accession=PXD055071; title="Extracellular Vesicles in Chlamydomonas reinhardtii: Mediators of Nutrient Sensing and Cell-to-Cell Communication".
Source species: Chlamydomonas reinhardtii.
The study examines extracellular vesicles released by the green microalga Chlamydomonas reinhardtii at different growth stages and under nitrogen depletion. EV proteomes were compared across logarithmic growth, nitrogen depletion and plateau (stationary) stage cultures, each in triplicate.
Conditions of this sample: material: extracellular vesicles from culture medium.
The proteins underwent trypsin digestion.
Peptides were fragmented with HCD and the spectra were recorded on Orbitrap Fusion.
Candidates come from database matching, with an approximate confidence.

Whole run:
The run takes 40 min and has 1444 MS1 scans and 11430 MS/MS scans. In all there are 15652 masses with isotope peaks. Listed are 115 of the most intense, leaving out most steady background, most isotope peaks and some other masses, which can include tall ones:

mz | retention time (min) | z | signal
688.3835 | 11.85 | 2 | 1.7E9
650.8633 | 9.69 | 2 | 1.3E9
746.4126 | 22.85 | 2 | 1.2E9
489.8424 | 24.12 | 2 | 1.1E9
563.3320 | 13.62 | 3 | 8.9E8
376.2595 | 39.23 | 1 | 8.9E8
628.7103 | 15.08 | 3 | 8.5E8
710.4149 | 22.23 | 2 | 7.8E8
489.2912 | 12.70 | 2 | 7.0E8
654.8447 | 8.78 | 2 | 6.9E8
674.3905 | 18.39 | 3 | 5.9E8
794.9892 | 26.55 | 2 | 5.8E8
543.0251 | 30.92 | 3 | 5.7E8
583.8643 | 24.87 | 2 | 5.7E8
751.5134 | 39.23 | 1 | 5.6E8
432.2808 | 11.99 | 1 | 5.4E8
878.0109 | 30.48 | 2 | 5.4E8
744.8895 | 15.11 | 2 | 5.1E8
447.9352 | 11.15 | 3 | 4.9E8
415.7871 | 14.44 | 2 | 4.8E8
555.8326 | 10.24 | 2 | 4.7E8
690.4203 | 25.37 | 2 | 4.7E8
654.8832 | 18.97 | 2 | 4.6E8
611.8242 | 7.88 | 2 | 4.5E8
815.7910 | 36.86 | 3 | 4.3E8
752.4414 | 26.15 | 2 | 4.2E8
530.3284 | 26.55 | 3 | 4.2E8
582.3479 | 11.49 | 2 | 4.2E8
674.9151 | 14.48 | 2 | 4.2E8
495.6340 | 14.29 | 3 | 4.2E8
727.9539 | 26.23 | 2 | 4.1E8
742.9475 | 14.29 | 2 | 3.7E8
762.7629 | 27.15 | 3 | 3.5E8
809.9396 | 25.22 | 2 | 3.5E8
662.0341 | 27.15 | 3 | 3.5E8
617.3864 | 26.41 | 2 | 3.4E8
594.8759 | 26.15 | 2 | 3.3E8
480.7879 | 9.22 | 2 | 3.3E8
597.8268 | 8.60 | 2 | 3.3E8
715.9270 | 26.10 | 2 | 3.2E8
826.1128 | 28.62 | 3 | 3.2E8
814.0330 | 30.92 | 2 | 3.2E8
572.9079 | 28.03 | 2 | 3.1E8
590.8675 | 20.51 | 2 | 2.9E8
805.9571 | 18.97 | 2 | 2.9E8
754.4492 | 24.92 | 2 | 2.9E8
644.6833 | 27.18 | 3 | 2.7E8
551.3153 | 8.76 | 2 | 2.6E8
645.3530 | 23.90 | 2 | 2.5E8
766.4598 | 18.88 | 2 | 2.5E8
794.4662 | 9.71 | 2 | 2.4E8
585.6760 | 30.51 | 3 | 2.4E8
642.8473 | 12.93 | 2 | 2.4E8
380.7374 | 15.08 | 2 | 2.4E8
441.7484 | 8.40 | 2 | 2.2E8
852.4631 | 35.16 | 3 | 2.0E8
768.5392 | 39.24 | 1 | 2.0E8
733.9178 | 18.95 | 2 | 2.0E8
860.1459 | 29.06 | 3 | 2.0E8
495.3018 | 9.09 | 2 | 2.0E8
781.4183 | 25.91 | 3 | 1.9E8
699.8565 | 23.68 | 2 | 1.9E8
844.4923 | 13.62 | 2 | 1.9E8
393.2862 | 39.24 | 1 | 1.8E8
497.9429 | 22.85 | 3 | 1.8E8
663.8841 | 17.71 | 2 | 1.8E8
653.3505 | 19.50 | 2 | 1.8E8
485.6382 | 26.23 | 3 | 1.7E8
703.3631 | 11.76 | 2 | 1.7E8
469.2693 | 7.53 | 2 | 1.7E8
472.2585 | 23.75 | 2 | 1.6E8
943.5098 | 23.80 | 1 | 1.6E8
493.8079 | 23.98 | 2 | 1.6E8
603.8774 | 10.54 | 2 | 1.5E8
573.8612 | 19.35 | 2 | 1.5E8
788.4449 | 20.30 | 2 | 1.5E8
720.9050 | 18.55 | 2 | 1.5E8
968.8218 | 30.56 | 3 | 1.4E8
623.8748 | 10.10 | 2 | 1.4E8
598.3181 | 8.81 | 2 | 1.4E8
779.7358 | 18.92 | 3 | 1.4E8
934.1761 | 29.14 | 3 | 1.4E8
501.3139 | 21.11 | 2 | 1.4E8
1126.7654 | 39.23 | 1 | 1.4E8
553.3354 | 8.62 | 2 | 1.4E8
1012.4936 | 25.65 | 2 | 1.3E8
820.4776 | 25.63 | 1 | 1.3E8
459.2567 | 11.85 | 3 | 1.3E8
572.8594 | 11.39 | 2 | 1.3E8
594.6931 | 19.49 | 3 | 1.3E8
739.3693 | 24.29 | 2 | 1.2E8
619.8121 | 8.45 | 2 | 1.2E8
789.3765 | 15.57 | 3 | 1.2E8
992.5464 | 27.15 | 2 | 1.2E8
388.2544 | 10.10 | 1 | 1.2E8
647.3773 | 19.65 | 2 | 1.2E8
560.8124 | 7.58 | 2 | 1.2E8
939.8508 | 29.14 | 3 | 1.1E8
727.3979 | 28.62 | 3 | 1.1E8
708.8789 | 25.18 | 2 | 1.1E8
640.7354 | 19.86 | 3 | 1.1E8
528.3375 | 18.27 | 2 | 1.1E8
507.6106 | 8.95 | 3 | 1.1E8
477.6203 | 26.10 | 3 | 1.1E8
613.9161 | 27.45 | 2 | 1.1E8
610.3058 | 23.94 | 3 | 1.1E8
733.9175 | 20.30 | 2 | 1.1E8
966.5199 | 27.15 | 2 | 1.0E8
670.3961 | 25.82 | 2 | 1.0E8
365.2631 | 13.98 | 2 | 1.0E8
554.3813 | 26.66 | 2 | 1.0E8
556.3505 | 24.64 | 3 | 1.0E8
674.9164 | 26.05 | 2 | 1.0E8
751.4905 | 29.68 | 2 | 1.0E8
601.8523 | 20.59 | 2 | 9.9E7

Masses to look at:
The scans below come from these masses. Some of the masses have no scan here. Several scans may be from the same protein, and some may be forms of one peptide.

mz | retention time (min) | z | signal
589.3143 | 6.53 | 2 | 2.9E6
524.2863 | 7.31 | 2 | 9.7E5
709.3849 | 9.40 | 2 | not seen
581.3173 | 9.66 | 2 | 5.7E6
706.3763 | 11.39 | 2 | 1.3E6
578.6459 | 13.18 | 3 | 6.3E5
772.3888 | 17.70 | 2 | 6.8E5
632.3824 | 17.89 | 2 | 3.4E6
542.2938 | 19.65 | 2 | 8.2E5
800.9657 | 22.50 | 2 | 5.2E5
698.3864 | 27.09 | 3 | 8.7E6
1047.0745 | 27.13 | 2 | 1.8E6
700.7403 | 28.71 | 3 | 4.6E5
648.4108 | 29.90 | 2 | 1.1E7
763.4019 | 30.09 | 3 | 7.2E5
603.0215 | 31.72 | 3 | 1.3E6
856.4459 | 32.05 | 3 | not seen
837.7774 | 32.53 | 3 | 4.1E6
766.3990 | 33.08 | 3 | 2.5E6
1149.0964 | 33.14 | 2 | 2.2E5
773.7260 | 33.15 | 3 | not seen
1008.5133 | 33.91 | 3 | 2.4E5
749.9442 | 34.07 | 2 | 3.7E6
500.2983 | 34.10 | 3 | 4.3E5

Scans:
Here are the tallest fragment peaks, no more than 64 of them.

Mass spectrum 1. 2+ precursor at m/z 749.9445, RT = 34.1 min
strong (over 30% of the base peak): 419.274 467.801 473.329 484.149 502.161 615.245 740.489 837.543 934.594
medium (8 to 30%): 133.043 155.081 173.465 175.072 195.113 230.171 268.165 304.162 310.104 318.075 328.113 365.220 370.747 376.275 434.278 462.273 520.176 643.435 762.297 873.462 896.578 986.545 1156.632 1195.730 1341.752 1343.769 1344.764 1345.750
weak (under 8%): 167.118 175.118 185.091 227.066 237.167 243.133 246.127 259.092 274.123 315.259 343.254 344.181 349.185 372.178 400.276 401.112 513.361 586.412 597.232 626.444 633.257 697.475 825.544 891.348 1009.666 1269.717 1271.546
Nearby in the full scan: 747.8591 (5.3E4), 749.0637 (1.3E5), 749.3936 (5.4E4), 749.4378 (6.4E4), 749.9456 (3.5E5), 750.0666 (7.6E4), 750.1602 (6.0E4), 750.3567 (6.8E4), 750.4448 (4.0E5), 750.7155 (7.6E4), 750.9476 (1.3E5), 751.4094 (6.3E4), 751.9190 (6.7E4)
Explained peaks: 175.118 y1 +R, 304.162 y2 +E, 1156.632 y11, 343.254 b1 +[+229.1629]-L, 400.276 b2 +G, 513.361 b3 +L, 626.444 b4 +I, 697.475 b5 +A, 825.544 b6 +Q, 896.578 b7 +A, 1009.666 b8 +L, 1195.730 b10 +GE, 315.259 a1, 230.171 cleaved tag
Best hit: [+229.1629]-LGLIAQALGEER [90%]
From: Phosphatase PP2A regulatory subunit A/Splicing factor 3B subunit 1-like HEAT repeat domain-containing protein (CHLRE_11g477300v5, A0A2K3D8G0)

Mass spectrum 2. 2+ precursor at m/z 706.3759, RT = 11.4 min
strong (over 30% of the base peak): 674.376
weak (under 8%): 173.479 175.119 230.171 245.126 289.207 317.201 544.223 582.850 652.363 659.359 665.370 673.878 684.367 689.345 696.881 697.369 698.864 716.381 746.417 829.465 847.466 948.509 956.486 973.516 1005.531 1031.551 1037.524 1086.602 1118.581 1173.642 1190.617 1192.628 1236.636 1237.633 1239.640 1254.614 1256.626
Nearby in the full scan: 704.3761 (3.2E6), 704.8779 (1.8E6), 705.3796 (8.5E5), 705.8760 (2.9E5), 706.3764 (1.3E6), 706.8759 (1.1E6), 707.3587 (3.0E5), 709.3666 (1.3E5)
Explained peaks: 175.119 y1 +R, 746.417 y8, 847.466 y9 +T, 948.509 y10 +T, 317.201 b1 +[+229.1629]-S, 1037.524 b9, 1237.633 b11 +IS, 245.126 y2-NH3, 1031.551 y11-CH4SO, 659.359 b5-CH4SO, 716.381 b6-CH4SO, 829.465 b7-CH4SO, 973.516 b9-CH4SO, 1086.602 b10-CH4SO, 1173.642 b11-CH4SO, 289.207 a1, 674.376 precursor-CH4SO^2+, 697.369 precursor-H2O^2+, 230.171 cleaved tag
Best hit: [+229.1629]-SM[+15.9949]TTGGLSGISR [99%]
From: 1,3-beta-glucan synthase (CHLRE_03g198200v5, A0A2K3DYT3)

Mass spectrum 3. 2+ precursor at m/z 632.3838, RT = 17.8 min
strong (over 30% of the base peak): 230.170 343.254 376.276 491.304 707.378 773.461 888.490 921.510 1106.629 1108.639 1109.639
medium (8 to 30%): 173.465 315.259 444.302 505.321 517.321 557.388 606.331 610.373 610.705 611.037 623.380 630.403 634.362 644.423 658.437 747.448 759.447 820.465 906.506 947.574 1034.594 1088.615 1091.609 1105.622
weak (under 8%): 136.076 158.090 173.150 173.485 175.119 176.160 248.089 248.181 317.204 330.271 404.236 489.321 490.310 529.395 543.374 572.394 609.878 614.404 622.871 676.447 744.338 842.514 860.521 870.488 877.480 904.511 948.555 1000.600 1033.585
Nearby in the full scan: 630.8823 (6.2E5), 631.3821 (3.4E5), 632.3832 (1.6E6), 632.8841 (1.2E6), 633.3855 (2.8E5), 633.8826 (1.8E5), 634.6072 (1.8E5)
Explained peaks: 376.276 y1 +K[+229.1629], 491.304 y2 +D, 606.331 y3 +D, 707.378 y4 +T, 820.465 y5 +L, 921.510 y6 +T, 343.254 b1 +[+229.1629]-L, 444.302 b2 +T, 557.388 b3 +L, 658.437 b4 +T, 773.461 b5 +D, 888.490 b6 +D, 315.259 a1, 529.395 a3, 623.380 precursor-H2O^2+, 230.170 cleaved tag
Best hit: [+229.1629]-LTLTDDK[+229.1629] [98%]
From: Uncharacterized protein (CHLRE_17g746247v5, A0A2K3CS39)

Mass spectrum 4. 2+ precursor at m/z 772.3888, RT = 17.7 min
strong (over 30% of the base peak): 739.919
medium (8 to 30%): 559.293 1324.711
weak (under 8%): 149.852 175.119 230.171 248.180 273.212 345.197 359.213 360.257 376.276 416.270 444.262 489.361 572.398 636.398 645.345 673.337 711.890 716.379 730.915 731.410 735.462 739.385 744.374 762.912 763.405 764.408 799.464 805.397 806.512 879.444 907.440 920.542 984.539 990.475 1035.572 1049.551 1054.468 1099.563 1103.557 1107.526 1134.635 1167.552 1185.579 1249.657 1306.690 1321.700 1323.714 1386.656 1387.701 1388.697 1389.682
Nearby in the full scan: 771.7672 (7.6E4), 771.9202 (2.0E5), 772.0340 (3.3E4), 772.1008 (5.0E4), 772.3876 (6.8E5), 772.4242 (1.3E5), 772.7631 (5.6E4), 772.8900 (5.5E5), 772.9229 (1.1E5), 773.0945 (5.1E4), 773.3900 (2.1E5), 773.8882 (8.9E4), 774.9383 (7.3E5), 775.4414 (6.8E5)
Explained peaks: 175.119 y1 +R, 739.385 y6, 1185.579 y10, 359.213 b1 +[+229.1629]-E, 805.397 b5, 1107.526 b8 +SSQ, 1054.468 y9-H2O, 1167.552 y10-H2O, 230.171 cleaved tag
Best hit: [+229.1629]-ELSMDSSQYVR [90%]
From: Phosphatase PP2A regulatory subunit A/Splicing factor 3B subunit 1-like HEAT repeat domain-containing protein (CHLRE_11g477300v5, A0A2K3D8G0)
Probable co-eluting peptide: [+229.1629]-DVDNAYM[+15.9949]IK[+229.1629]/2 at m/z 771.92, with 376.276 y1, 489.361 y2, 559.293 b3, 636.398 y3, 673.337 b4, 744.374 b5, 799.464 y4, 907.440 b6, 984.539 y6, 1099.563 y7

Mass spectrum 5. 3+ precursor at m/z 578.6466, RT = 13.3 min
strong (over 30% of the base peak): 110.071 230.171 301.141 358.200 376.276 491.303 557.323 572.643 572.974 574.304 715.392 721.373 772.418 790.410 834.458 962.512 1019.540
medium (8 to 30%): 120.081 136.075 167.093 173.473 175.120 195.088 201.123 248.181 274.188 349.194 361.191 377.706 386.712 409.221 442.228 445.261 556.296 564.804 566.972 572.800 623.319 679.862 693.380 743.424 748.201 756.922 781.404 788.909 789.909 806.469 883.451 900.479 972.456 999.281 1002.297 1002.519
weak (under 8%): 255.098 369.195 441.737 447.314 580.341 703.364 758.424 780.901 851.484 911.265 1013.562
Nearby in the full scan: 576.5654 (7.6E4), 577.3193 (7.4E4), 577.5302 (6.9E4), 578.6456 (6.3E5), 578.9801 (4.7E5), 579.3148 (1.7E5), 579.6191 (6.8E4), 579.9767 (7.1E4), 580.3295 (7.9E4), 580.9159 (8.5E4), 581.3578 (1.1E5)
Explained peaks: 376.276 y1 +K[+229.1629], 491.303 y2 +D, 715.392 y4 +HS, 358.200 y4^2+, 772.418 y5 +G, 386.712 y5^2+, 900.479 y6 +Q, 1013.562 y7 +L, 445.261 b2 +[+229.1629]-SQ, 574.304 b3 +E, 721.373 b4 +F, 834.458 b5 +L, 962.512 b6 +Q, 1019.540 b7 +G, 349.194 y4-H2O^2+, 377.706 y5-H2O^2+, 883.451 y6-NH3, 441.737 y6-H2O^2+, 442.228 y6-NH3^2+, 556.296 b3-H2O, 703.364 b4-H2O, 1002.519 b7-NH3, 693.380 a4, 572.643 precursor-H2O^3+, 572.974 precursor-NH3^3+, 167.093 internal GH-CO, 195.088 internal GH, 110.071 immonium H, 120.081 immonium F, 230.171 cleaved tag
Best hit: [+229.1629]-SQEFLQGHSDK[+229.1629] [99%]
From: Cilia- and flagella-associated protein 52 (CFAP52, A8ILK1)

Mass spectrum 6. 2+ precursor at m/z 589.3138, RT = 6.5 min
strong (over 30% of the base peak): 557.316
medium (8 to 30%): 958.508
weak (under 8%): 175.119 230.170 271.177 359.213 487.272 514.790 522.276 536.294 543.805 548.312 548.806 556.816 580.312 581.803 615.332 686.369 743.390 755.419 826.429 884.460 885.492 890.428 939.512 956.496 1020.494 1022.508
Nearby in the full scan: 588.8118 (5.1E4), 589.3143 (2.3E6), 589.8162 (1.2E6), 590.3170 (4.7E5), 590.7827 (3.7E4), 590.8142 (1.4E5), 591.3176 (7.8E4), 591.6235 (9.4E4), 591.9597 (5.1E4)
Explained peaks: 175.119 y1 +R, 359.213 b1 +[+229.1629]-E, 487.272 b2 +Q, 615.332 b3 +Q, 686.369 b4 +A, 743.390 b5 +G, 890.428 b6 +M[+15.9949], 271.177 y2-NH3, 755.419 y7-CH4SO, 826.429 b6-CH4SO, 939.512 b7-CH4SO, 557.316 precursor-CH4SO^2+, 580.312 precursor-H2O^2+, 230.170 cleaved tag
Best hit: [+229.1629]-EQQAGM[+15.9949]LR [90%]
From: Uncharacterized protein (CHLRE_04g226850v5, A0A2K3DUQ0)

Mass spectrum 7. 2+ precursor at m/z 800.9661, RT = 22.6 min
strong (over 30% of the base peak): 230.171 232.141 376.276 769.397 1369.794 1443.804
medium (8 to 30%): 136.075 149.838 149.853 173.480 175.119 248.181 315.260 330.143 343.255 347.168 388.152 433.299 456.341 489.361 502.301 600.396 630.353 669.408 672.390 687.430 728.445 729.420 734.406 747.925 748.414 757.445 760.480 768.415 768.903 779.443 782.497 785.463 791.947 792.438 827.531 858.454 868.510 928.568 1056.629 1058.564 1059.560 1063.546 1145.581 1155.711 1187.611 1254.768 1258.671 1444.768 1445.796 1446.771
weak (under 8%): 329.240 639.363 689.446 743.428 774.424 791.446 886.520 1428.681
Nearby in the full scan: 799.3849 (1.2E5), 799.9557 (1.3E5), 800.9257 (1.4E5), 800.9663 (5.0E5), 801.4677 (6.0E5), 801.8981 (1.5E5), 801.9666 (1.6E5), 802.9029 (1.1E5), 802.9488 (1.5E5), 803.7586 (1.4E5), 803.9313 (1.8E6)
Explained peaks: 175.119 y1 +R, 232.141 y2 +G, 347.168 y3 +N[+0.9840], 774.424 y7, 1058.564 y10 +GQV, 1145.581 y11 +S, 1258.671 y12 +L, 343.255 b1 +[+229.1629]-L, 456.341 b2 +L, 600.396 b4 +SG, 728.445 b5 +Q, 827.531 b6 +V, 928.568 b7 +T, 1056.629 b8 +Q, 1155.711 b9 +V, 1254.768 b10 +V, 1369.794 b11 +N[+0.9840], 330.143 y3-NH3, 315.260 a1, 791.947 precursor-H2O^2+, 230.171 cleaved tag
Best hit: [+229.1629]-LLSGQVTQVVN[+0.9840]GR [99%]
From: SMP-LTD domain-containing protein (CHLRE_01g044650v5, A0A2K3E7M4)

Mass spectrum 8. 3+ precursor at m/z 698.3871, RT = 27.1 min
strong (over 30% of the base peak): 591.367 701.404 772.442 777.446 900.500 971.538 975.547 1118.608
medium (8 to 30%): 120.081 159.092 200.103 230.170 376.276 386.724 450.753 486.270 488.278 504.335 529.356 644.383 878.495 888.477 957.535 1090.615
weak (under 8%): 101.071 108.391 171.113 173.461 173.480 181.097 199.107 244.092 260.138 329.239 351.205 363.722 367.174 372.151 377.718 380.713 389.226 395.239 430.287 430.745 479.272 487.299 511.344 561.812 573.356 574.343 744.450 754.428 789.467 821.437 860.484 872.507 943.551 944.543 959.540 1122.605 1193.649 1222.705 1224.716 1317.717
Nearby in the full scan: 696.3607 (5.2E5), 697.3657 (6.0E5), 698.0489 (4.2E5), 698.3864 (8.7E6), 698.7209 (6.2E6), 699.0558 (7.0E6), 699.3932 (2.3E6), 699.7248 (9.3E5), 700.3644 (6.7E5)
Explained peaks: 376.276 y1 +K[+229.1629], 504.335 y2 +Q, 591.367 y3 +S, 777.446 y4 +W, 389.226 y4^2+, 878.495 y5 +T, 975.547 y6 +P, 488.278 y6^2+, 561.812 y7^2+ +F, 1193.649 y8 +A, 329.239 b1 +[+229.1629]-V, 430.287 b2 +T, 529.356 b3 +V, 644.383 b4 +N[+0.9840], 701.404 b5 +G, 772.442 b6 +A, 900.500 b7 +Q, 971.538 b8 +A, 1118.608 b9 +F, 573.356 y3-H2O, 574.343 y3-NH3, 380.713 y4-NH3^2+, 860.484 y5-H2O, 430.745 y5-H2O^2+, 957.535 y6-H2O, 479.272 y6-H2O^2+, 511.344 b3-H2O, 754.428 b6-H2O, 744.450 a6, 872.507 a7, 1090.615 a9, 171.113 internal PT-CO, 181.097 internal PT-H2O, 199.107 internal PT, 200.103 internal AQ, 244.092 internal N[+0.9840]GA, 372.151 internal N[+0.9840]GAQ, 101.071 immonium Q, 120.081 immonium F, 159.092 immonium W, 230.170 cleaved tag
Best hit: [+229.1629]-VTVN[+0.9840]GAQAFPTWSQK[+229.1629] [99%]
From: Pherophorin domain-containing protein (CHLRE_12g551552v5, A0A2K3D739)

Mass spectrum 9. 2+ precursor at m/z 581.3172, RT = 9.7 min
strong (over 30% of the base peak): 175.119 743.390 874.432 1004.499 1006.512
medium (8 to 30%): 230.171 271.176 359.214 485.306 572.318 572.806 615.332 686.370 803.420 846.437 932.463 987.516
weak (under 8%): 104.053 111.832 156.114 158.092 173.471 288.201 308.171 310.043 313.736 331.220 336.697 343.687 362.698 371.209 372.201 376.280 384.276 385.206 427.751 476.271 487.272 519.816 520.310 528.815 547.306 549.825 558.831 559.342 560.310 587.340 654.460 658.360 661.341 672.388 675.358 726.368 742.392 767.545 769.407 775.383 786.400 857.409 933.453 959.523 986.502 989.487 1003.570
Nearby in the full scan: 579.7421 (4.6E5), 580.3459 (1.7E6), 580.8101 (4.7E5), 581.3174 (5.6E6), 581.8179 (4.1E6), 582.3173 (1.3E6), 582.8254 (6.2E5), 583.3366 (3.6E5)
Against scan 6, the neutral mass is about 15.99 Da lighter. Recurring here: that scan's b1, b2, b3, b4, b5 and y1. Moved by the same mass: scan 6's b6 to 874.432.
Explained peaks: 175.119 y1 +R, 288.201 y2 +L, 476.271 y4 +GM, 547.306 y5 +A, 675.358 y6 +Q, 803.420 y7 +Q, 359.214 b1 +[+229.1629]-E, 487.272 b2 +Q, 615.332 b3 +Q, 686.370 b4 +A, 743.390 b5 +G, 874.432 b6 +M, 987.516 b7 +L, 158.092 y1-NH3, 271.176 y2-NH3, 786.400 y7-NH3, 726.368 b5-NH3, 857.409 b6-NH3, 331.220 a1, 587.340 a3, 846.437 a6, 959.523 a7, 572.318 precursor-H2O^2+, 572.806 precursor-NH3^2+, 104.053 immonium M, 230.171 cleaved tag
Best hit: [+229.1629]-EQQAGMLR [99%]
From: Uncharacterized protein (CHLRE_04g226850v5, A0A2K3DUQ0)

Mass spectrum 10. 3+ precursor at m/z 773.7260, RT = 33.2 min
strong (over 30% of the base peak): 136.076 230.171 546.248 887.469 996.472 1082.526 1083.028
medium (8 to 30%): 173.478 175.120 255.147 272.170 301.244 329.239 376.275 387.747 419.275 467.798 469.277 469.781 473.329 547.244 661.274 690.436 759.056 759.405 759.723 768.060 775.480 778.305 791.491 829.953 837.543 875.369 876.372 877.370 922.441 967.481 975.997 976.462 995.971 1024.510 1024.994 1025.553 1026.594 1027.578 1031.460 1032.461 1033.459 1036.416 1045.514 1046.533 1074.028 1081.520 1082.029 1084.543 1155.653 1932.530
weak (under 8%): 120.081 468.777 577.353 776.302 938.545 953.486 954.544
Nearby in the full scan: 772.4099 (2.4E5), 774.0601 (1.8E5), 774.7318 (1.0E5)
Explained peaks: nothing assigned
Best hit: no confident match

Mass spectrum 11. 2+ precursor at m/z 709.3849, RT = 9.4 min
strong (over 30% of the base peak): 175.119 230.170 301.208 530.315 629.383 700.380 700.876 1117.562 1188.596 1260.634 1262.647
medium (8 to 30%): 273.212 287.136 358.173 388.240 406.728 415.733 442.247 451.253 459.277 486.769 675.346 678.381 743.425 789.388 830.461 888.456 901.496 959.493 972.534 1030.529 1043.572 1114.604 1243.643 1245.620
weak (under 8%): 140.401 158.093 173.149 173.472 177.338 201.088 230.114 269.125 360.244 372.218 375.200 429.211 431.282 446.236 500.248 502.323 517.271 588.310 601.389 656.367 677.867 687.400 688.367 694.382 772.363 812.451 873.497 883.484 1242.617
Explained peaks: 175.119 y1 +R, 375.200 y3 +AE, 446.236 y4 +A, 517.271 y5 +A, 588.310 y6 +A, 675.346 y7 +S, 789.388 y8 +N, 888.456 y9 +V, 959.493 y10 +A, 1030.529 y11 +A, 1117.562 y12 +S, 301.208 b1 +[+229.1629]-A, 388.240 b2 +S, 459.277 b3 +A, 530.315 b4 +A, 629.383 b5 +V, 743.425 b6 +N, 830.461 b7 +S, 901.496 b8 +A, 972.534 b9 +A, 1043.572 b10 +A, 1114.604 b11 +A, 1243.643 b12 +E, 158.093 y1-NH3, 287.136 y2-NH3, 358.173 y3-NH3, 429.211 y4-NH3, 500.248 y5-NH3, 772.363 y8-NH3, 812.451 b7-H2O, 883.484 b8-H2O, 273.212 a1, 360.244 a2, 431.282 a3, 502.323 a4, 601.389 a5, 873.497 a8, 700.380 precursor-H2O^2+, 700.876 precursor-NH3^2+, 201.088 internal AE, 230.114 internal SAA, 230.170 cleaved tag
Best hit: [+229.1629]-ASAAVNSAAAAER [99%]
From: Uncharacterized protein (CHLRE_12g534050v5, A0A2K3D506)

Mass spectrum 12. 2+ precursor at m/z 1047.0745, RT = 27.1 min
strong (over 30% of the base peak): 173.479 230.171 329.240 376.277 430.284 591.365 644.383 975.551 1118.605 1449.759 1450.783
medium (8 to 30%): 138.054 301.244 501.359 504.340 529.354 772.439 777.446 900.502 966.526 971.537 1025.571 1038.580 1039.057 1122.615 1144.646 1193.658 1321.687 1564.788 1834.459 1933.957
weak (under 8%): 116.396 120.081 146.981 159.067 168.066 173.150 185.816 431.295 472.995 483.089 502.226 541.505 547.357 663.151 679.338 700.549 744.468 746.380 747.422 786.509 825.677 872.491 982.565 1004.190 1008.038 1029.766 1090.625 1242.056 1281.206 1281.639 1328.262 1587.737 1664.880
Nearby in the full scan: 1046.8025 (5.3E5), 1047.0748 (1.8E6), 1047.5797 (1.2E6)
Same neutral mass as scan 8, at another charge and at about the same time. Shared peaks include that scan's b8, b9, y1, y2, y3, y4, y6 and y8.
Explained peaks: 376.277 y1 +K[+229.1629], 504.340 y2 +Q, 591.365 y3 +S, 777.446 y4 +W, 975.551 y6 +PT, 1122.615 y7 +F, 1193.658 y8 +A, 1449.759 y11 +GAQ, 1564.788 y12 +N[+0.9840], 329.240 b1 +[+229.1629]-V, 430.284 b2 +T, 529.354 b3 +V, 644.383 b4 +N[+0.9840], 772.439 b6 +GA, 900.502 b7 +Q, 971.537 b8 +A, 1118.605 b9 +F, 301.244 a1, 501.359 a3, 1038.580 precursor-NH3^2+, 120.081 immonium F, 230.171 cleaved tag
Best hit: [+229.1629]-VTVN[+0.9840]GAQAFPTWSQK[+229.1629] [99%]
From: Pherophorin domain-containing protein (CHLRE_12g551552v5, A0A2K3D739)

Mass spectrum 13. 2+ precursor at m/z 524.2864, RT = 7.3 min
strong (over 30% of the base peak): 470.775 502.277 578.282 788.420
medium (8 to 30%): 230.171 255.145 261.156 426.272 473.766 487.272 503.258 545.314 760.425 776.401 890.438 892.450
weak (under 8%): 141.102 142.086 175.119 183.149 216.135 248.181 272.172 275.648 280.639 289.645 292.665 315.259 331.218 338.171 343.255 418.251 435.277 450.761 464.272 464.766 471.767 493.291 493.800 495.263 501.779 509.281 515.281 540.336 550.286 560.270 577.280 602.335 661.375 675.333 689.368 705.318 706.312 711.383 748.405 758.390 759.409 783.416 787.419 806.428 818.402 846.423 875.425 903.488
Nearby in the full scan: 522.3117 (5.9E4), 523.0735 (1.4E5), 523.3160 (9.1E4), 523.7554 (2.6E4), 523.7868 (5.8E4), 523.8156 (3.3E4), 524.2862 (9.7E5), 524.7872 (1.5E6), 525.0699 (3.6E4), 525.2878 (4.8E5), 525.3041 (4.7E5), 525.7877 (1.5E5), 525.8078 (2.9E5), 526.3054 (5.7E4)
Explained peaks: 175.119 y1 +R, 272.172 y2 +P, 503.258 y5 +GSS, 705.318 y7 +SD, 343.255 b1 +[+229.1629]-L, 545.314 b3 +SD, 602.335 b4 +G, 689.368 b5 +S, 776.401 b6 +S, 255.145 y2-NH3, 758.390 b6-H2O, 315.259 a1, 661.375 a5, 748.405 a6, 515.281 precursor-H2O^2+, 230.171 cleaved tag
Best hit: [+229.1629]-LSDGSSPR [99%]
From: 1,3-beta-glucan synthase (CHLRE_03g198200v5, A0A2K3DYT3)

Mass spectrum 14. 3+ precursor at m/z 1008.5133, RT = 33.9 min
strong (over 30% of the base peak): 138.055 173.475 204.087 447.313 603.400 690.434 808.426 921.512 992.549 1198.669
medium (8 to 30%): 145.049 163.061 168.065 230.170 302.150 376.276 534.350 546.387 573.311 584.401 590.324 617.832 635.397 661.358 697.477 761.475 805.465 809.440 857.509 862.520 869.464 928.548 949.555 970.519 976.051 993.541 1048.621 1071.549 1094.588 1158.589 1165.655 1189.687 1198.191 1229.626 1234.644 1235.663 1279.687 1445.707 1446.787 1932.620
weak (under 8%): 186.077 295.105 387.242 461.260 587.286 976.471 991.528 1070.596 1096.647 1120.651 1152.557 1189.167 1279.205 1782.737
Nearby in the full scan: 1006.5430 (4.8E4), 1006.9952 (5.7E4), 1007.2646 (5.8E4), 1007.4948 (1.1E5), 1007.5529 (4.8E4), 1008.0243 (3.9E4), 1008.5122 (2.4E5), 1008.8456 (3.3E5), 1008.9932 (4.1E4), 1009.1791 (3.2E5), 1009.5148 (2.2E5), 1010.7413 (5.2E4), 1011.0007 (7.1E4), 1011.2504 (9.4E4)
Explained peaks: 376.276 y1 +K[+229.1629], 534.350 y3 +GT, 635.397 y4 +T, 869.464 y6 +SM[+15.9949], 970.519 y7 +T, 1071.549 y8 +T, 1158.589 y9 +S, 1229.626 y10 +A, 1445.707 y12 +TD, 590.324 b4, 661.358 b5 +A, 808.426 b6 +F, 921.512 b7 +L, 992.549 b8 +A, 805.465 y6-CH4SO, 1094.588 y9-CH4SO, 857.509 b7-CH4SO, 928.548 b8-CH4SO, 302.150 internal PFG, 587.286 internal PFGLGD, 230.170 cleaved tag
Best hit: [+229.1629]-AM[+15.9949]AAAFLAPFGLGDTDASTTSM[+15.9949]TGTK[+229.1629] [99%]
From: Uncharacterized protein (CHLRE_12g534050v5, A0A2K3D506)

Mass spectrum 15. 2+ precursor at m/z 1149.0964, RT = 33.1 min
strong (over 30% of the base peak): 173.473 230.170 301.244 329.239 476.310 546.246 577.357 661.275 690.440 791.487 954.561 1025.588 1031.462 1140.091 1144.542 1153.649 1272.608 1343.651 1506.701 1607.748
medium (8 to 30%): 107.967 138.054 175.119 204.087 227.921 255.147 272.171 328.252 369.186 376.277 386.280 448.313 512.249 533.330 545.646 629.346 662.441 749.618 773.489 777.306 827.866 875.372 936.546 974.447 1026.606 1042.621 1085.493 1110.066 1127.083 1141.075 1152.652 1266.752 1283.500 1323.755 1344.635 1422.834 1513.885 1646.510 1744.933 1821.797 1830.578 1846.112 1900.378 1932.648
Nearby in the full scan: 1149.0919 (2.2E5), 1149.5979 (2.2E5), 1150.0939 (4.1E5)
Explained peaks: 175.119 y1 +R, 272.171 y2 +P, 546.246 y4 +C[+57.0215]N, 661.275 y5 +D, 875.372 y7 +VD, 974.447 y8 +V, 1031.462 y9 +G, 1144.542 y10 +L, 1272.608 y11 +Q, 1343.651 y12 +A, 1506.701 y13 +Y, 1607.748 y14 +T, 329.239 b1 +[+229.1629]-V, 476.310 b2 +F, 577.357 b3 +T, 690.440 b4 +L, 791.487 b5 +T, 954.561 b6 +Y, 1025.588 b7 +A, 1153.649 b8 +Q, 1266.752 b9 +L, 1323.755 b10 +G, 1422.834 b11 +V, 255.147 y2-NH3, 369.186 y3-NH3, 773.489 b5-H2O, 936.546 b6-H2O, 301.244 a1, 448.313 a2, 1140.091 precursor-H2O^2+, 230.170 cleaved tag
Best hit: [+229.1629]-VFTLTYAQLGVVDDC[+57.0215]NPR [99%]
From: Pherophorin domain-containing protein (CHLRE_12g551552v5, A0A2K3D739)

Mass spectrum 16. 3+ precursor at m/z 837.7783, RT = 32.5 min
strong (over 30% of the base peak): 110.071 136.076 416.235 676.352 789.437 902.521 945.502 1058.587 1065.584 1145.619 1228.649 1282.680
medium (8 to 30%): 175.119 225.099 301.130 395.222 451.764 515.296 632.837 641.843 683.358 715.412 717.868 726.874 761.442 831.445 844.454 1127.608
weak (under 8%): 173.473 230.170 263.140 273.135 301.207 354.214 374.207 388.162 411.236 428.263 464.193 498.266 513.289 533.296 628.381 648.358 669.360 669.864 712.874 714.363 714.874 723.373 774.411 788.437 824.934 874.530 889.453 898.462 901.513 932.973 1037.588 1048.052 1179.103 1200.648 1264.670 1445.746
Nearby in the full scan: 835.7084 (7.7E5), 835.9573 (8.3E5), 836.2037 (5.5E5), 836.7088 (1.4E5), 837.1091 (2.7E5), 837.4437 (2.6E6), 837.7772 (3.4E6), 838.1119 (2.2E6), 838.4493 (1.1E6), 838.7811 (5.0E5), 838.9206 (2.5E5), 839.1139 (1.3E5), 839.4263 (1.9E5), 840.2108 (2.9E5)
Explained peaks: 175.119 y1 +R, 428.263 y4 +GPV, 515.296 y5 +S, 628.381 y6 +I, 715.412 y7 +S, 844.454 y8 +E, 945.502 y9 +T, 1058.587 y10 +I, 1145.619 y11 +S, 1282.680 y12 +H, 641.843 y12^2+, 1445.746 y13 +Y, 723.373 y13^2+, 1048.052 y18^2+, 301.207 b1 +[+229.1629]-A, 416.235 b2 +D, 513.289 b3 +P, 676.352 b4 +Y, 789.437 b5 +L, 902.521 b6 +L, 1065.584 b7 +Y, 1228.649 b8 +Y, 683.358 b9^2+ +H, 726.874 b10^2+ +S, 898.462 b13^2+ +ITE, 354.214 y3-NH3, 411.236 y4-NH3, 498.266 y5-NH3, 1127.608 y11-H2O, 1264.670 y12-H2O, 632.837 y12-H2O^2+, 714.363 y13-H2O^2+, 717.868 b10-H2O^2+, 774.411 b11-H2O^2+, 824.934 b12-H2O^2+, 889.453 b13-H2O^2+, 932.973 b14-H2O^2+, 648.358 a4, 761.442 a5, 874.530 a6, 1037.588 a7, 1200.648 a8, 831.445 precursor-H2O^3+, 225.099 internal HS, 273.135 internal YH-CO, 301.130 internal YH, 374.207 internal PYL, 388.162 internal YHS, 464.193 internal YYH, 110.071 immonium H, 136.076 immonium Y, 230.170 cleaved tag
Best hit: [+229.1629]-ADPYLLYYHSITESISGPVR isolated at M+1 [99%]
From: Pherophorin domain-containing protein (CHLRE_12g551552v5, A0A2K3D739)

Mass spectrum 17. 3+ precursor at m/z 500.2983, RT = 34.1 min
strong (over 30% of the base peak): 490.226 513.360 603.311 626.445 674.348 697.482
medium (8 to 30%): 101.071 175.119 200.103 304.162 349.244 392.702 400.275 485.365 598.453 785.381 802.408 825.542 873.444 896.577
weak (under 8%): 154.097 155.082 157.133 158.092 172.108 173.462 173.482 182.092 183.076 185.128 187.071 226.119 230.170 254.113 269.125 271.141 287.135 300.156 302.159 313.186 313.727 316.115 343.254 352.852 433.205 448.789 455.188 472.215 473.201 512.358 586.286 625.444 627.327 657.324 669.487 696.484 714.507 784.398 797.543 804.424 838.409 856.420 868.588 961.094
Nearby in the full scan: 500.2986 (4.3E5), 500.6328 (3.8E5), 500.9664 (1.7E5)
Same neutral mass as scan 1, in a different charge state and at about the same time. Recurring here: scan 1's b2, b3, b4, b5, b6, b7, y1 and y2.
Explained peaks: 175.119 y1 +R, 304.162 y2 +E, 433.205 y3 +E, 490.226 y4 +G, 603.311 y5 +L, 302.159 y5^2+, 674.348 y6 +A, 802.408 y7 +Q, 873.444 y8 +A, 343.254 b1 +[+229.1629]-L, 400.275 b2 +G, 513.360 b3 +L, 626.445 b4 +I, 697.482 b5 +A, 825.542 b6 +Q, 896.577 b7 +A, 158.092 y1-NH3, 287.135 y2-NH3, 472.215 y4-H2O, 473.201 y4-NH3, 586.286 y5-NH3, 657.324 y6-NH3, 784.398 y7-H2O, 785.381 y7-NH3, 392.702 y7-H2O^2+, 856.420 y8-NH3, 485.365 a3, 598.453 a4, 669.487 a5, 797.543 a6, 868.588 a7, 157.133 internal IA-CO, 172.108 internal AQ-CO, 185.128 internal IA, 187.071 internal GE, 200.103 internal AQ, 271.141 internal AQA, 300.156 internal LGE, 313.186 internal IAQ, 316.115 internal GEE, 101.071 immonium Q, 230.170 cleaved tag
Best hit: [+229.1629]-LGLIAQALGEER [99%]
From: Phosphatase PP2A regulatory subunit A/Splicing factor 3B subunit 1-like HEAT repeat domain-containing protein (CHLRE_11g477300v5, A0A2K3D8G0)

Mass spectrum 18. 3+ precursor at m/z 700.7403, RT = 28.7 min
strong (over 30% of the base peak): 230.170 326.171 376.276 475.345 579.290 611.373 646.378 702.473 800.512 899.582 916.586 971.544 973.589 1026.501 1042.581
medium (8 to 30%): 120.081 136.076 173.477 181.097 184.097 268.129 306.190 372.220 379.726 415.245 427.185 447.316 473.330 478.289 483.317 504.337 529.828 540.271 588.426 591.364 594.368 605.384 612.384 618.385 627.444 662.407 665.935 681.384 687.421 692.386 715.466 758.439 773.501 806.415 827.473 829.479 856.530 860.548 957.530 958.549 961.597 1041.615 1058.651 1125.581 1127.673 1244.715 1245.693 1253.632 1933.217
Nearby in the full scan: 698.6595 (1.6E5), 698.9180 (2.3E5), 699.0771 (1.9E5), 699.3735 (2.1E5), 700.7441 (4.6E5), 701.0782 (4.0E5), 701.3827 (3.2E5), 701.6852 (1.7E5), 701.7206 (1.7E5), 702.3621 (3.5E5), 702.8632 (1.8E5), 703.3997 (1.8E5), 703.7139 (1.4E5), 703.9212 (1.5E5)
Explained peaks: 376.276 y1 +K[+229.1629], 475.345 y2 +V, 588.426 y3 +L, 702.473 y4 +N, 773.501 y5 +A, 860.548 y6 +S, 961.597 y7 +T, 1058.651 y8 +P, 529.828 y8^2+, 1244.715 y10 +DA, 478.289 b2 +[+229.1629]-FT, 646.378 b4 +PA, 856.530 b6 +PI, 971.544 b7 +D, 1042.581 b8 +A, 1041.615 y8-NH3, 618.385 a4, 326.171 internal PID, 120.081 immonium F, 230.170 cleaved tag
Best hit: [+229.1629]-FTPAPIDAPTSANLVK[+229.1629] [99%]
From: Cilia- and flagella-associated protein 36 (CHLRE_09g395250v5, A0A2K3DD80)

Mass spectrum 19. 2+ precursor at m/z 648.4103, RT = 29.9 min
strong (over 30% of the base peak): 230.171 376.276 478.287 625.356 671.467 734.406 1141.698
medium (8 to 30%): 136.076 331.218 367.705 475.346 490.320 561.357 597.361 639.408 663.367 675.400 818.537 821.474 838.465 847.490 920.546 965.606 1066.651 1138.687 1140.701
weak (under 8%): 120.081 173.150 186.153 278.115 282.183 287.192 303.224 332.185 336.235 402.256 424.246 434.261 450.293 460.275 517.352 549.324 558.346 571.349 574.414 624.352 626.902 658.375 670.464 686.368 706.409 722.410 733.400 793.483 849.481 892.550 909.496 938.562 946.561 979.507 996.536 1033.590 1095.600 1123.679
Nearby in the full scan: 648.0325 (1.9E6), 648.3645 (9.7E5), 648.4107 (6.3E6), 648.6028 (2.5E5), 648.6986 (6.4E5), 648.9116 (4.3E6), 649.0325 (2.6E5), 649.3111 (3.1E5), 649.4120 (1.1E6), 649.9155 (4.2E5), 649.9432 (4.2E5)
Explained peaks: 376.276 y1 +K[+229.1629], 475.346 y2 +V, 574.414 y3 +V, 671.467 y4 +P, 336.235 y4^2+, 818.537 y5 +F, 965.606 y6 +F, 331.218 b1 +[+229.1629]-T, 478.287 b2 +F, 625.356 b3 +F, 722.410 b4 +P, 821.474 b5 +V, 920.546 b6 +V, 460.275 b2-H2O, 303.224 a1, 450.293 a2, 597.361 a3, 793.483 a5, 892.550 a6, 639.408 precursor-H2O^2+, 120.081 immonium F, 230.171 cleaved tag
Best hit: [+229.1629]-TFFPVVK[+229.1629] [99%]
From: Pherophorin domain-containing protein (CHLRE_12g551552v5, A0A2K3D739)

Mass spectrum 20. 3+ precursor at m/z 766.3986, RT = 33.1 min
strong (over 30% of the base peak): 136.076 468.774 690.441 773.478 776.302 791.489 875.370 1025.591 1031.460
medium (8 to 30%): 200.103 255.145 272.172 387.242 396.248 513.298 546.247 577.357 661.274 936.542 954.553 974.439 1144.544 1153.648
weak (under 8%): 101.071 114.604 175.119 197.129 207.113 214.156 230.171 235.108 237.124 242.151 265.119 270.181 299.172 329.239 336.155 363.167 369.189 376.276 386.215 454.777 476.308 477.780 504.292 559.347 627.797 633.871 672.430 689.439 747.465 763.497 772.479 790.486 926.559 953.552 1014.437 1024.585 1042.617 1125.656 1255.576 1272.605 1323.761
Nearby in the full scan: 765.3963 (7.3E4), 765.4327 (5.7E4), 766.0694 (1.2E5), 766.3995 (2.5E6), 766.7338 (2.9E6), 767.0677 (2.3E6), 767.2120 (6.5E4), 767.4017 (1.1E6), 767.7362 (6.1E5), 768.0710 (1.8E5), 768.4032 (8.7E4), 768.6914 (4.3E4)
Same neutral mass as scan 15, at another charge and at about the same time. The peaks in common include that scan's y2, y4, y5, y7, y8, y9, y10 and y11.
Explained peaks: 175.119 y1 +R, 272.172 y2 +P, 386.215 y3 +N, 546.247 y4 +C[+57.0215], 661.274 y5 +D, 776.302 y6 +D, 875.370 y7 +V, 974.439 y8 +V, 1031.460 y9 +G, 1144.544 y10 +L, 1272.605 y11 +Q, 329.239 b1 +[+229.1629]-V, 476.308 b2 +F, 577.357 b3 +T, 690.441 b4 +L, 791.489 b5 +T, 954.553 b6 +Y, 1025.591 b7 +A, 1153.648 b8 +Q, 1323.761 b10 +LG, 255.145 y2-NH3, 369.189 y3-NH3, 1014.437 y9-NH3, 1255.576 y11-NH3, 627.797 y11-H2O^2+, 559.347 b3-H2O, 672.430 b4-H2O, 773.478 b5-H2O, 936.542 b6-H2O, 763.497 a5, 926.559 a6, 1125.656 a8, 200.103 internal AQ, 207.113 internal YA-CO, 214.156 internal QL-CO, 235.108 internal YA, 237.124 internal TY-CO, 242.151 internal QL, 265.119 internal TY, 270.181 internal LGV, 299.172 internal QLG, 336.155 internal TYA, 363.167 internal YAQ, 101.071 immonium Q, 136.076 immonium Y, 230.171 cleaved tag
Best hit: [+229.1629]-VFTLTYAQLGVVDDC[+57.0215]NPR [99%]
From: Pherophorin domain-containing protein (CHLRE_12g551552v5, A0A2K3D739)

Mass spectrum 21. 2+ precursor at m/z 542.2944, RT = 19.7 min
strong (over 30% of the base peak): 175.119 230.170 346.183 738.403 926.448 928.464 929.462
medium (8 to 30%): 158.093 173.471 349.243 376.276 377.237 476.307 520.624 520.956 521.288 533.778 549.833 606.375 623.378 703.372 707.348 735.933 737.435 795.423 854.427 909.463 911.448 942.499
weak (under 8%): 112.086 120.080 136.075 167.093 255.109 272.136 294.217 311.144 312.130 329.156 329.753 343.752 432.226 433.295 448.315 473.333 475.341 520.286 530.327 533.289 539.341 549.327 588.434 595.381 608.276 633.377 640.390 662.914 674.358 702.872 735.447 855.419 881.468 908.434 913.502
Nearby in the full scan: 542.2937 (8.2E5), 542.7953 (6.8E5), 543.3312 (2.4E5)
Explained peaks: 175.119 y1 +R, 346.183 y3 +GN, 608.276 y5 +FD, 707.348 y6 +V, 377.237 b1 +[+229.1629]-F, 476.307 b2 +V, 623.378 b3 +F, 738.403 b4 +D, 795.423 b5 +G, 909.463 b6 +N, 158.093 y1-NH3, 272.136 y2-NH3, 329.156 y3-NH3, 349.243 a1, 448.315 a2, 595.381 a3, 881.468 a6, 533.289 precursor-H2O^2+, 533.778 precursor-NH3^2+, 112.086 immonium R-NH3, 120.080 immonium F, 230.170 cleaved tag
Best hit: [+229.1629]-FVFDGNR [99%]
From: Ubiquitin-like domain-containing protein (CHLRE_16g662550v5, A0A2K3CTM7)

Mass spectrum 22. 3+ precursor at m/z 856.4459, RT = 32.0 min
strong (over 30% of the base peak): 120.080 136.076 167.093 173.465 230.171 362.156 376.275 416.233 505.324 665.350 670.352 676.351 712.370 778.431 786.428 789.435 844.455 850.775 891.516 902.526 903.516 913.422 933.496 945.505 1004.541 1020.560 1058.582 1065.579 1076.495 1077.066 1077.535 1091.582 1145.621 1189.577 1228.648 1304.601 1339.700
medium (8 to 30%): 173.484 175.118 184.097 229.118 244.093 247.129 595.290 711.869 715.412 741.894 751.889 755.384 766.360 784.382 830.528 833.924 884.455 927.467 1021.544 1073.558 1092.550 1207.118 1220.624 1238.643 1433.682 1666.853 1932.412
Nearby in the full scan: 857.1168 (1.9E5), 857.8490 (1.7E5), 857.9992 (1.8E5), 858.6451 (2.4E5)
Explained peaks: 175.118 y1 +R, 715.412 y7, 844.455 y8 +E, 945.505 y9 +T, 1058.582 y10 +I, 1145.621 y11 +S, 1339.700 y12 +H[+57.0215], 670.352 y12^2+, 751.889 y13^2+ +Y, 416.233 b2 +[+229.1629]-AD, 676.351 b4 +PY, 789.435 b5 +L, 902.526 b6 +L, 1065.579 b7 +Y, 1228.648 b8 +Y, 711.869 b9^2+ +H[+57.0215], 755.384 b10^2+ +S, 850.775 precursor-NH3^3+, 136.076 immonium Y, 230.171 cleaved tag, 712.370 b9^2+ M+1
Best hit: [+229.1629]-ADPYLLYYH[+57.0215]SITESISGPVR [90%]
From: Pherophorin domain-containing protein (CHLRE_12g551552v5, A0A2K3D739)

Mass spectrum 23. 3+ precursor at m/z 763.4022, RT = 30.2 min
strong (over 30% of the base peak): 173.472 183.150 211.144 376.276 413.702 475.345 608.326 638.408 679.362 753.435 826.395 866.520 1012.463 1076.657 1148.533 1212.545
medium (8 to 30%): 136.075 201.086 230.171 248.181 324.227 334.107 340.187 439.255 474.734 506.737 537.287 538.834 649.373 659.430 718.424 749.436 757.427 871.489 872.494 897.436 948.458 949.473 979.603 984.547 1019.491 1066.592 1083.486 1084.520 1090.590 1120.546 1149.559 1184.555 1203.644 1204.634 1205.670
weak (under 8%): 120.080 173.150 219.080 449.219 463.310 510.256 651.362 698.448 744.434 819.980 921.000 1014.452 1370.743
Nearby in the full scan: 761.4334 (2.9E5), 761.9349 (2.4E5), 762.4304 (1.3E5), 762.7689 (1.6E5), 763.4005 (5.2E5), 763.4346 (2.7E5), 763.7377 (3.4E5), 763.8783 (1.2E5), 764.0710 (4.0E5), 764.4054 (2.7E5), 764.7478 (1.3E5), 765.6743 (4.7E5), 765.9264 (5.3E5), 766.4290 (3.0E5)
Explained peaks: 376.276 y1 +K[+229.1629], 475.345 y2 +V, 638.408 y3 +Y, 753.435 y4 +D, 866.520 y5 +I, 979.603 y6 +L, 1076.657 y7 +P, 538.834 y7^2+, 537.287 b3 +[+229.1629]-SYG, 608.326 b4 +A, 679.362 b5 +A, 826.395 b6 +M[+15.9949], 897.436 b7 +A, 1012.463 b8 +D, 1212.545 b10 +AE, 948.458 b8-CH4SO, 183.150 internal PL-CO, 201.086 internal AE, 211.144 internal PL, 219.080 internal AM[+15.9949], 324.227 internal PLI, 334.107 internal M[+15.9949]AD, 340.187 internal EPL, 439.255 internal PLID, 136.075 immonium Y, 230.171 cleaved tag
Best hit: [+229.1629]-SYGAAM[+15.9949]ADAEPLIDYVK[+229.1629] [99%]
From: Uncharacterized protein (CHLRE_12g534050v5, A0A2K3D506)

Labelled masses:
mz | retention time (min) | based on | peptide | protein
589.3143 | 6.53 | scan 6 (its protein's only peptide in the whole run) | [+229.1629]-EQQAGM[+15.9949]LR | Uncharacterized protein (A0A2K3DUQ0) (rests on one peptide)
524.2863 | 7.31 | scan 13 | [+229.1629]-LSDGSSPR | 1,3-beta-glucan synthase (A0A2K3DYT3)
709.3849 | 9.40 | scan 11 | [+229.1629]-ASAAVNSAAAAER | Uncharacterized protein (A0A2K3D506)
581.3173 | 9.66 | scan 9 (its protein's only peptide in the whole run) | [+229.1629]-EQQAGMLR | Uncharacterized protein (A0A2K3DUQ0) (rests on one peptide)
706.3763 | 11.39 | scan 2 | [+229.1629]-SM[+15.9949]TTGGLSGISR | 1,3-beta-glucan synthase (A0A2K3DYT3)
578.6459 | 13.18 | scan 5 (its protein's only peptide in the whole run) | [+229.1629]-SQEFLQGHSDK[+229.1629] | CFAP52 (rests on one peptide)
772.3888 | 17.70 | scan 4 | [+229.1629]-ELSMDSSQYVR | Phosphatase PP2A regulatory subunit A/Splicing factor 3B subunit 1-like HEAT repeat domain-containing protein (A0A2K3D8G0)
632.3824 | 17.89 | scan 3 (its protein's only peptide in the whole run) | [+229.1629]-LTLTDDK[+229.1629] | Uncharacterized protein (A0A2K3CS39) (rests on one peptide)
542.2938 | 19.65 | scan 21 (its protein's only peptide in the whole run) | [+229.1629]-FVFDGNR | Ubiquitin-like domain-containing protein (A0A2K3CTM7) (rests on one peptide)
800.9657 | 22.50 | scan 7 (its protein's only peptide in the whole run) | [+229.1629]-LLSGQVTQVVN[+0.9840]GR | SMP-LTD domain-containing protein (A0A2K3E7M4) (rests on one peptide)
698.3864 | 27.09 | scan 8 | [+229.1629]-VTVN[+0.9840]GAQAFPTWSQK[+229.1629] | Pherophorin domain-containing protein (A0A2K3D739)
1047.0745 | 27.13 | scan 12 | [+229.1629]-VTVN[+0.9840]GAQAFPTWSQK[+229.1629] | Pherophorin domain-containing protein (A0A2K3D739)
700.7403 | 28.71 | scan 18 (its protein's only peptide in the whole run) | [+229.1629]-FTPAPIDAPTSANLVK[+229.1629] | Cilia- and flagella-associated protein 36 (A0A2K3DD80) (rests on one peptide)
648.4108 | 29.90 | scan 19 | [+229.1629]-TFFPVVK[+229.1629] | Pherophorin domain-containing protein (A0A2K3D739)
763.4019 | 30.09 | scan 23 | [+229.1629]-SYGAAM[+15.9949]ADAEPLIDYVK[+229.1629] | Uncharacterized protein (A0A2K3D506)
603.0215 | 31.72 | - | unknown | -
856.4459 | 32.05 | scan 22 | [+229.1629]-ADPYLLYYH[+57.0215]SITESISGPVR | Pherophorin domain-containing protein (A0A2K3D739)
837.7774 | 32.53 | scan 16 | [+229.1629]-ADPYLLYYHSITESISGPVR isolated at M+1 | Pherophorin domain-containing protein (A0A2K3D739)
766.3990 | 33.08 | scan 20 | [+229.1629]-VFTLTYAQLGVVDDC[+57.0215]NPR | Pherophorin domain-containing protein (A0A2K3D739)
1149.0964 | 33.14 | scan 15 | [+229.1629]-VFTLTYAQLGVVDDC[+57.0215]NPR | Pherophorin domain-containing protein (A0A2K3D739)
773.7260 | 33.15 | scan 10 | unknown | -
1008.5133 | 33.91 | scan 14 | [+229.1629]-AM[+15.9949]AAAFLAPFGLGDTDASTTSM[+15.9949]TGTK[+229.1629] | Uncharacterized protein (A0A2K3D506)
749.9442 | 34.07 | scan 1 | [+229.1629]-LGLIAQALGEER | Phosphatase PP2A regulatory subunit A/Splicing factor 3B subunit 1-like HEAT repeat domain-containing protein (A0A2K3D8G0)
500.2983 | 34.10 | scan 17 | [+229.1629]-LGLIAQALGEER | Phosphatase PP2A regulatory subunit A/Splicing factor 3B subunit 1-like HEAT repeat domain-containing protein (A0A2K3D8G0)

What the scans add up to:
- Scans 1, 4 and 17: 2 peptides of Phosphatase PP2A regulatory subunit A/Splicing factor 3B subunit 1-like HEAT repeat domain-containing protein (CHLRE_11g477300v5, A0A2K3D8G0). These scans cover residues 32-43 and 325-335 of its 585 residues.
- Scans 2 and 13: 2 peptides of 1,3-beta-glucan synthase (CHLRE_03g198200v5, A0A2K3DYT3). These scans cover residues 231-238 and 2025-2036 of its 3455 residues.
- Scans 8, 12, 15, 16, 19, 20 and 22: 4 peptides of Pherophorin domain-containing protein (CHLRE_12g551552v5, A0A2K3D739). These scans cover residues 106-125, 216-233, 425-431 and 622-636 of its 713 residues.
- Scans 11, 14 and 23: 3 peptides of Uncharacterized protein (CHLRE_12g534050v5, A0A2K3D506). These scans cover residues 18-30, 178-194 and 220-245 of its 618 residues.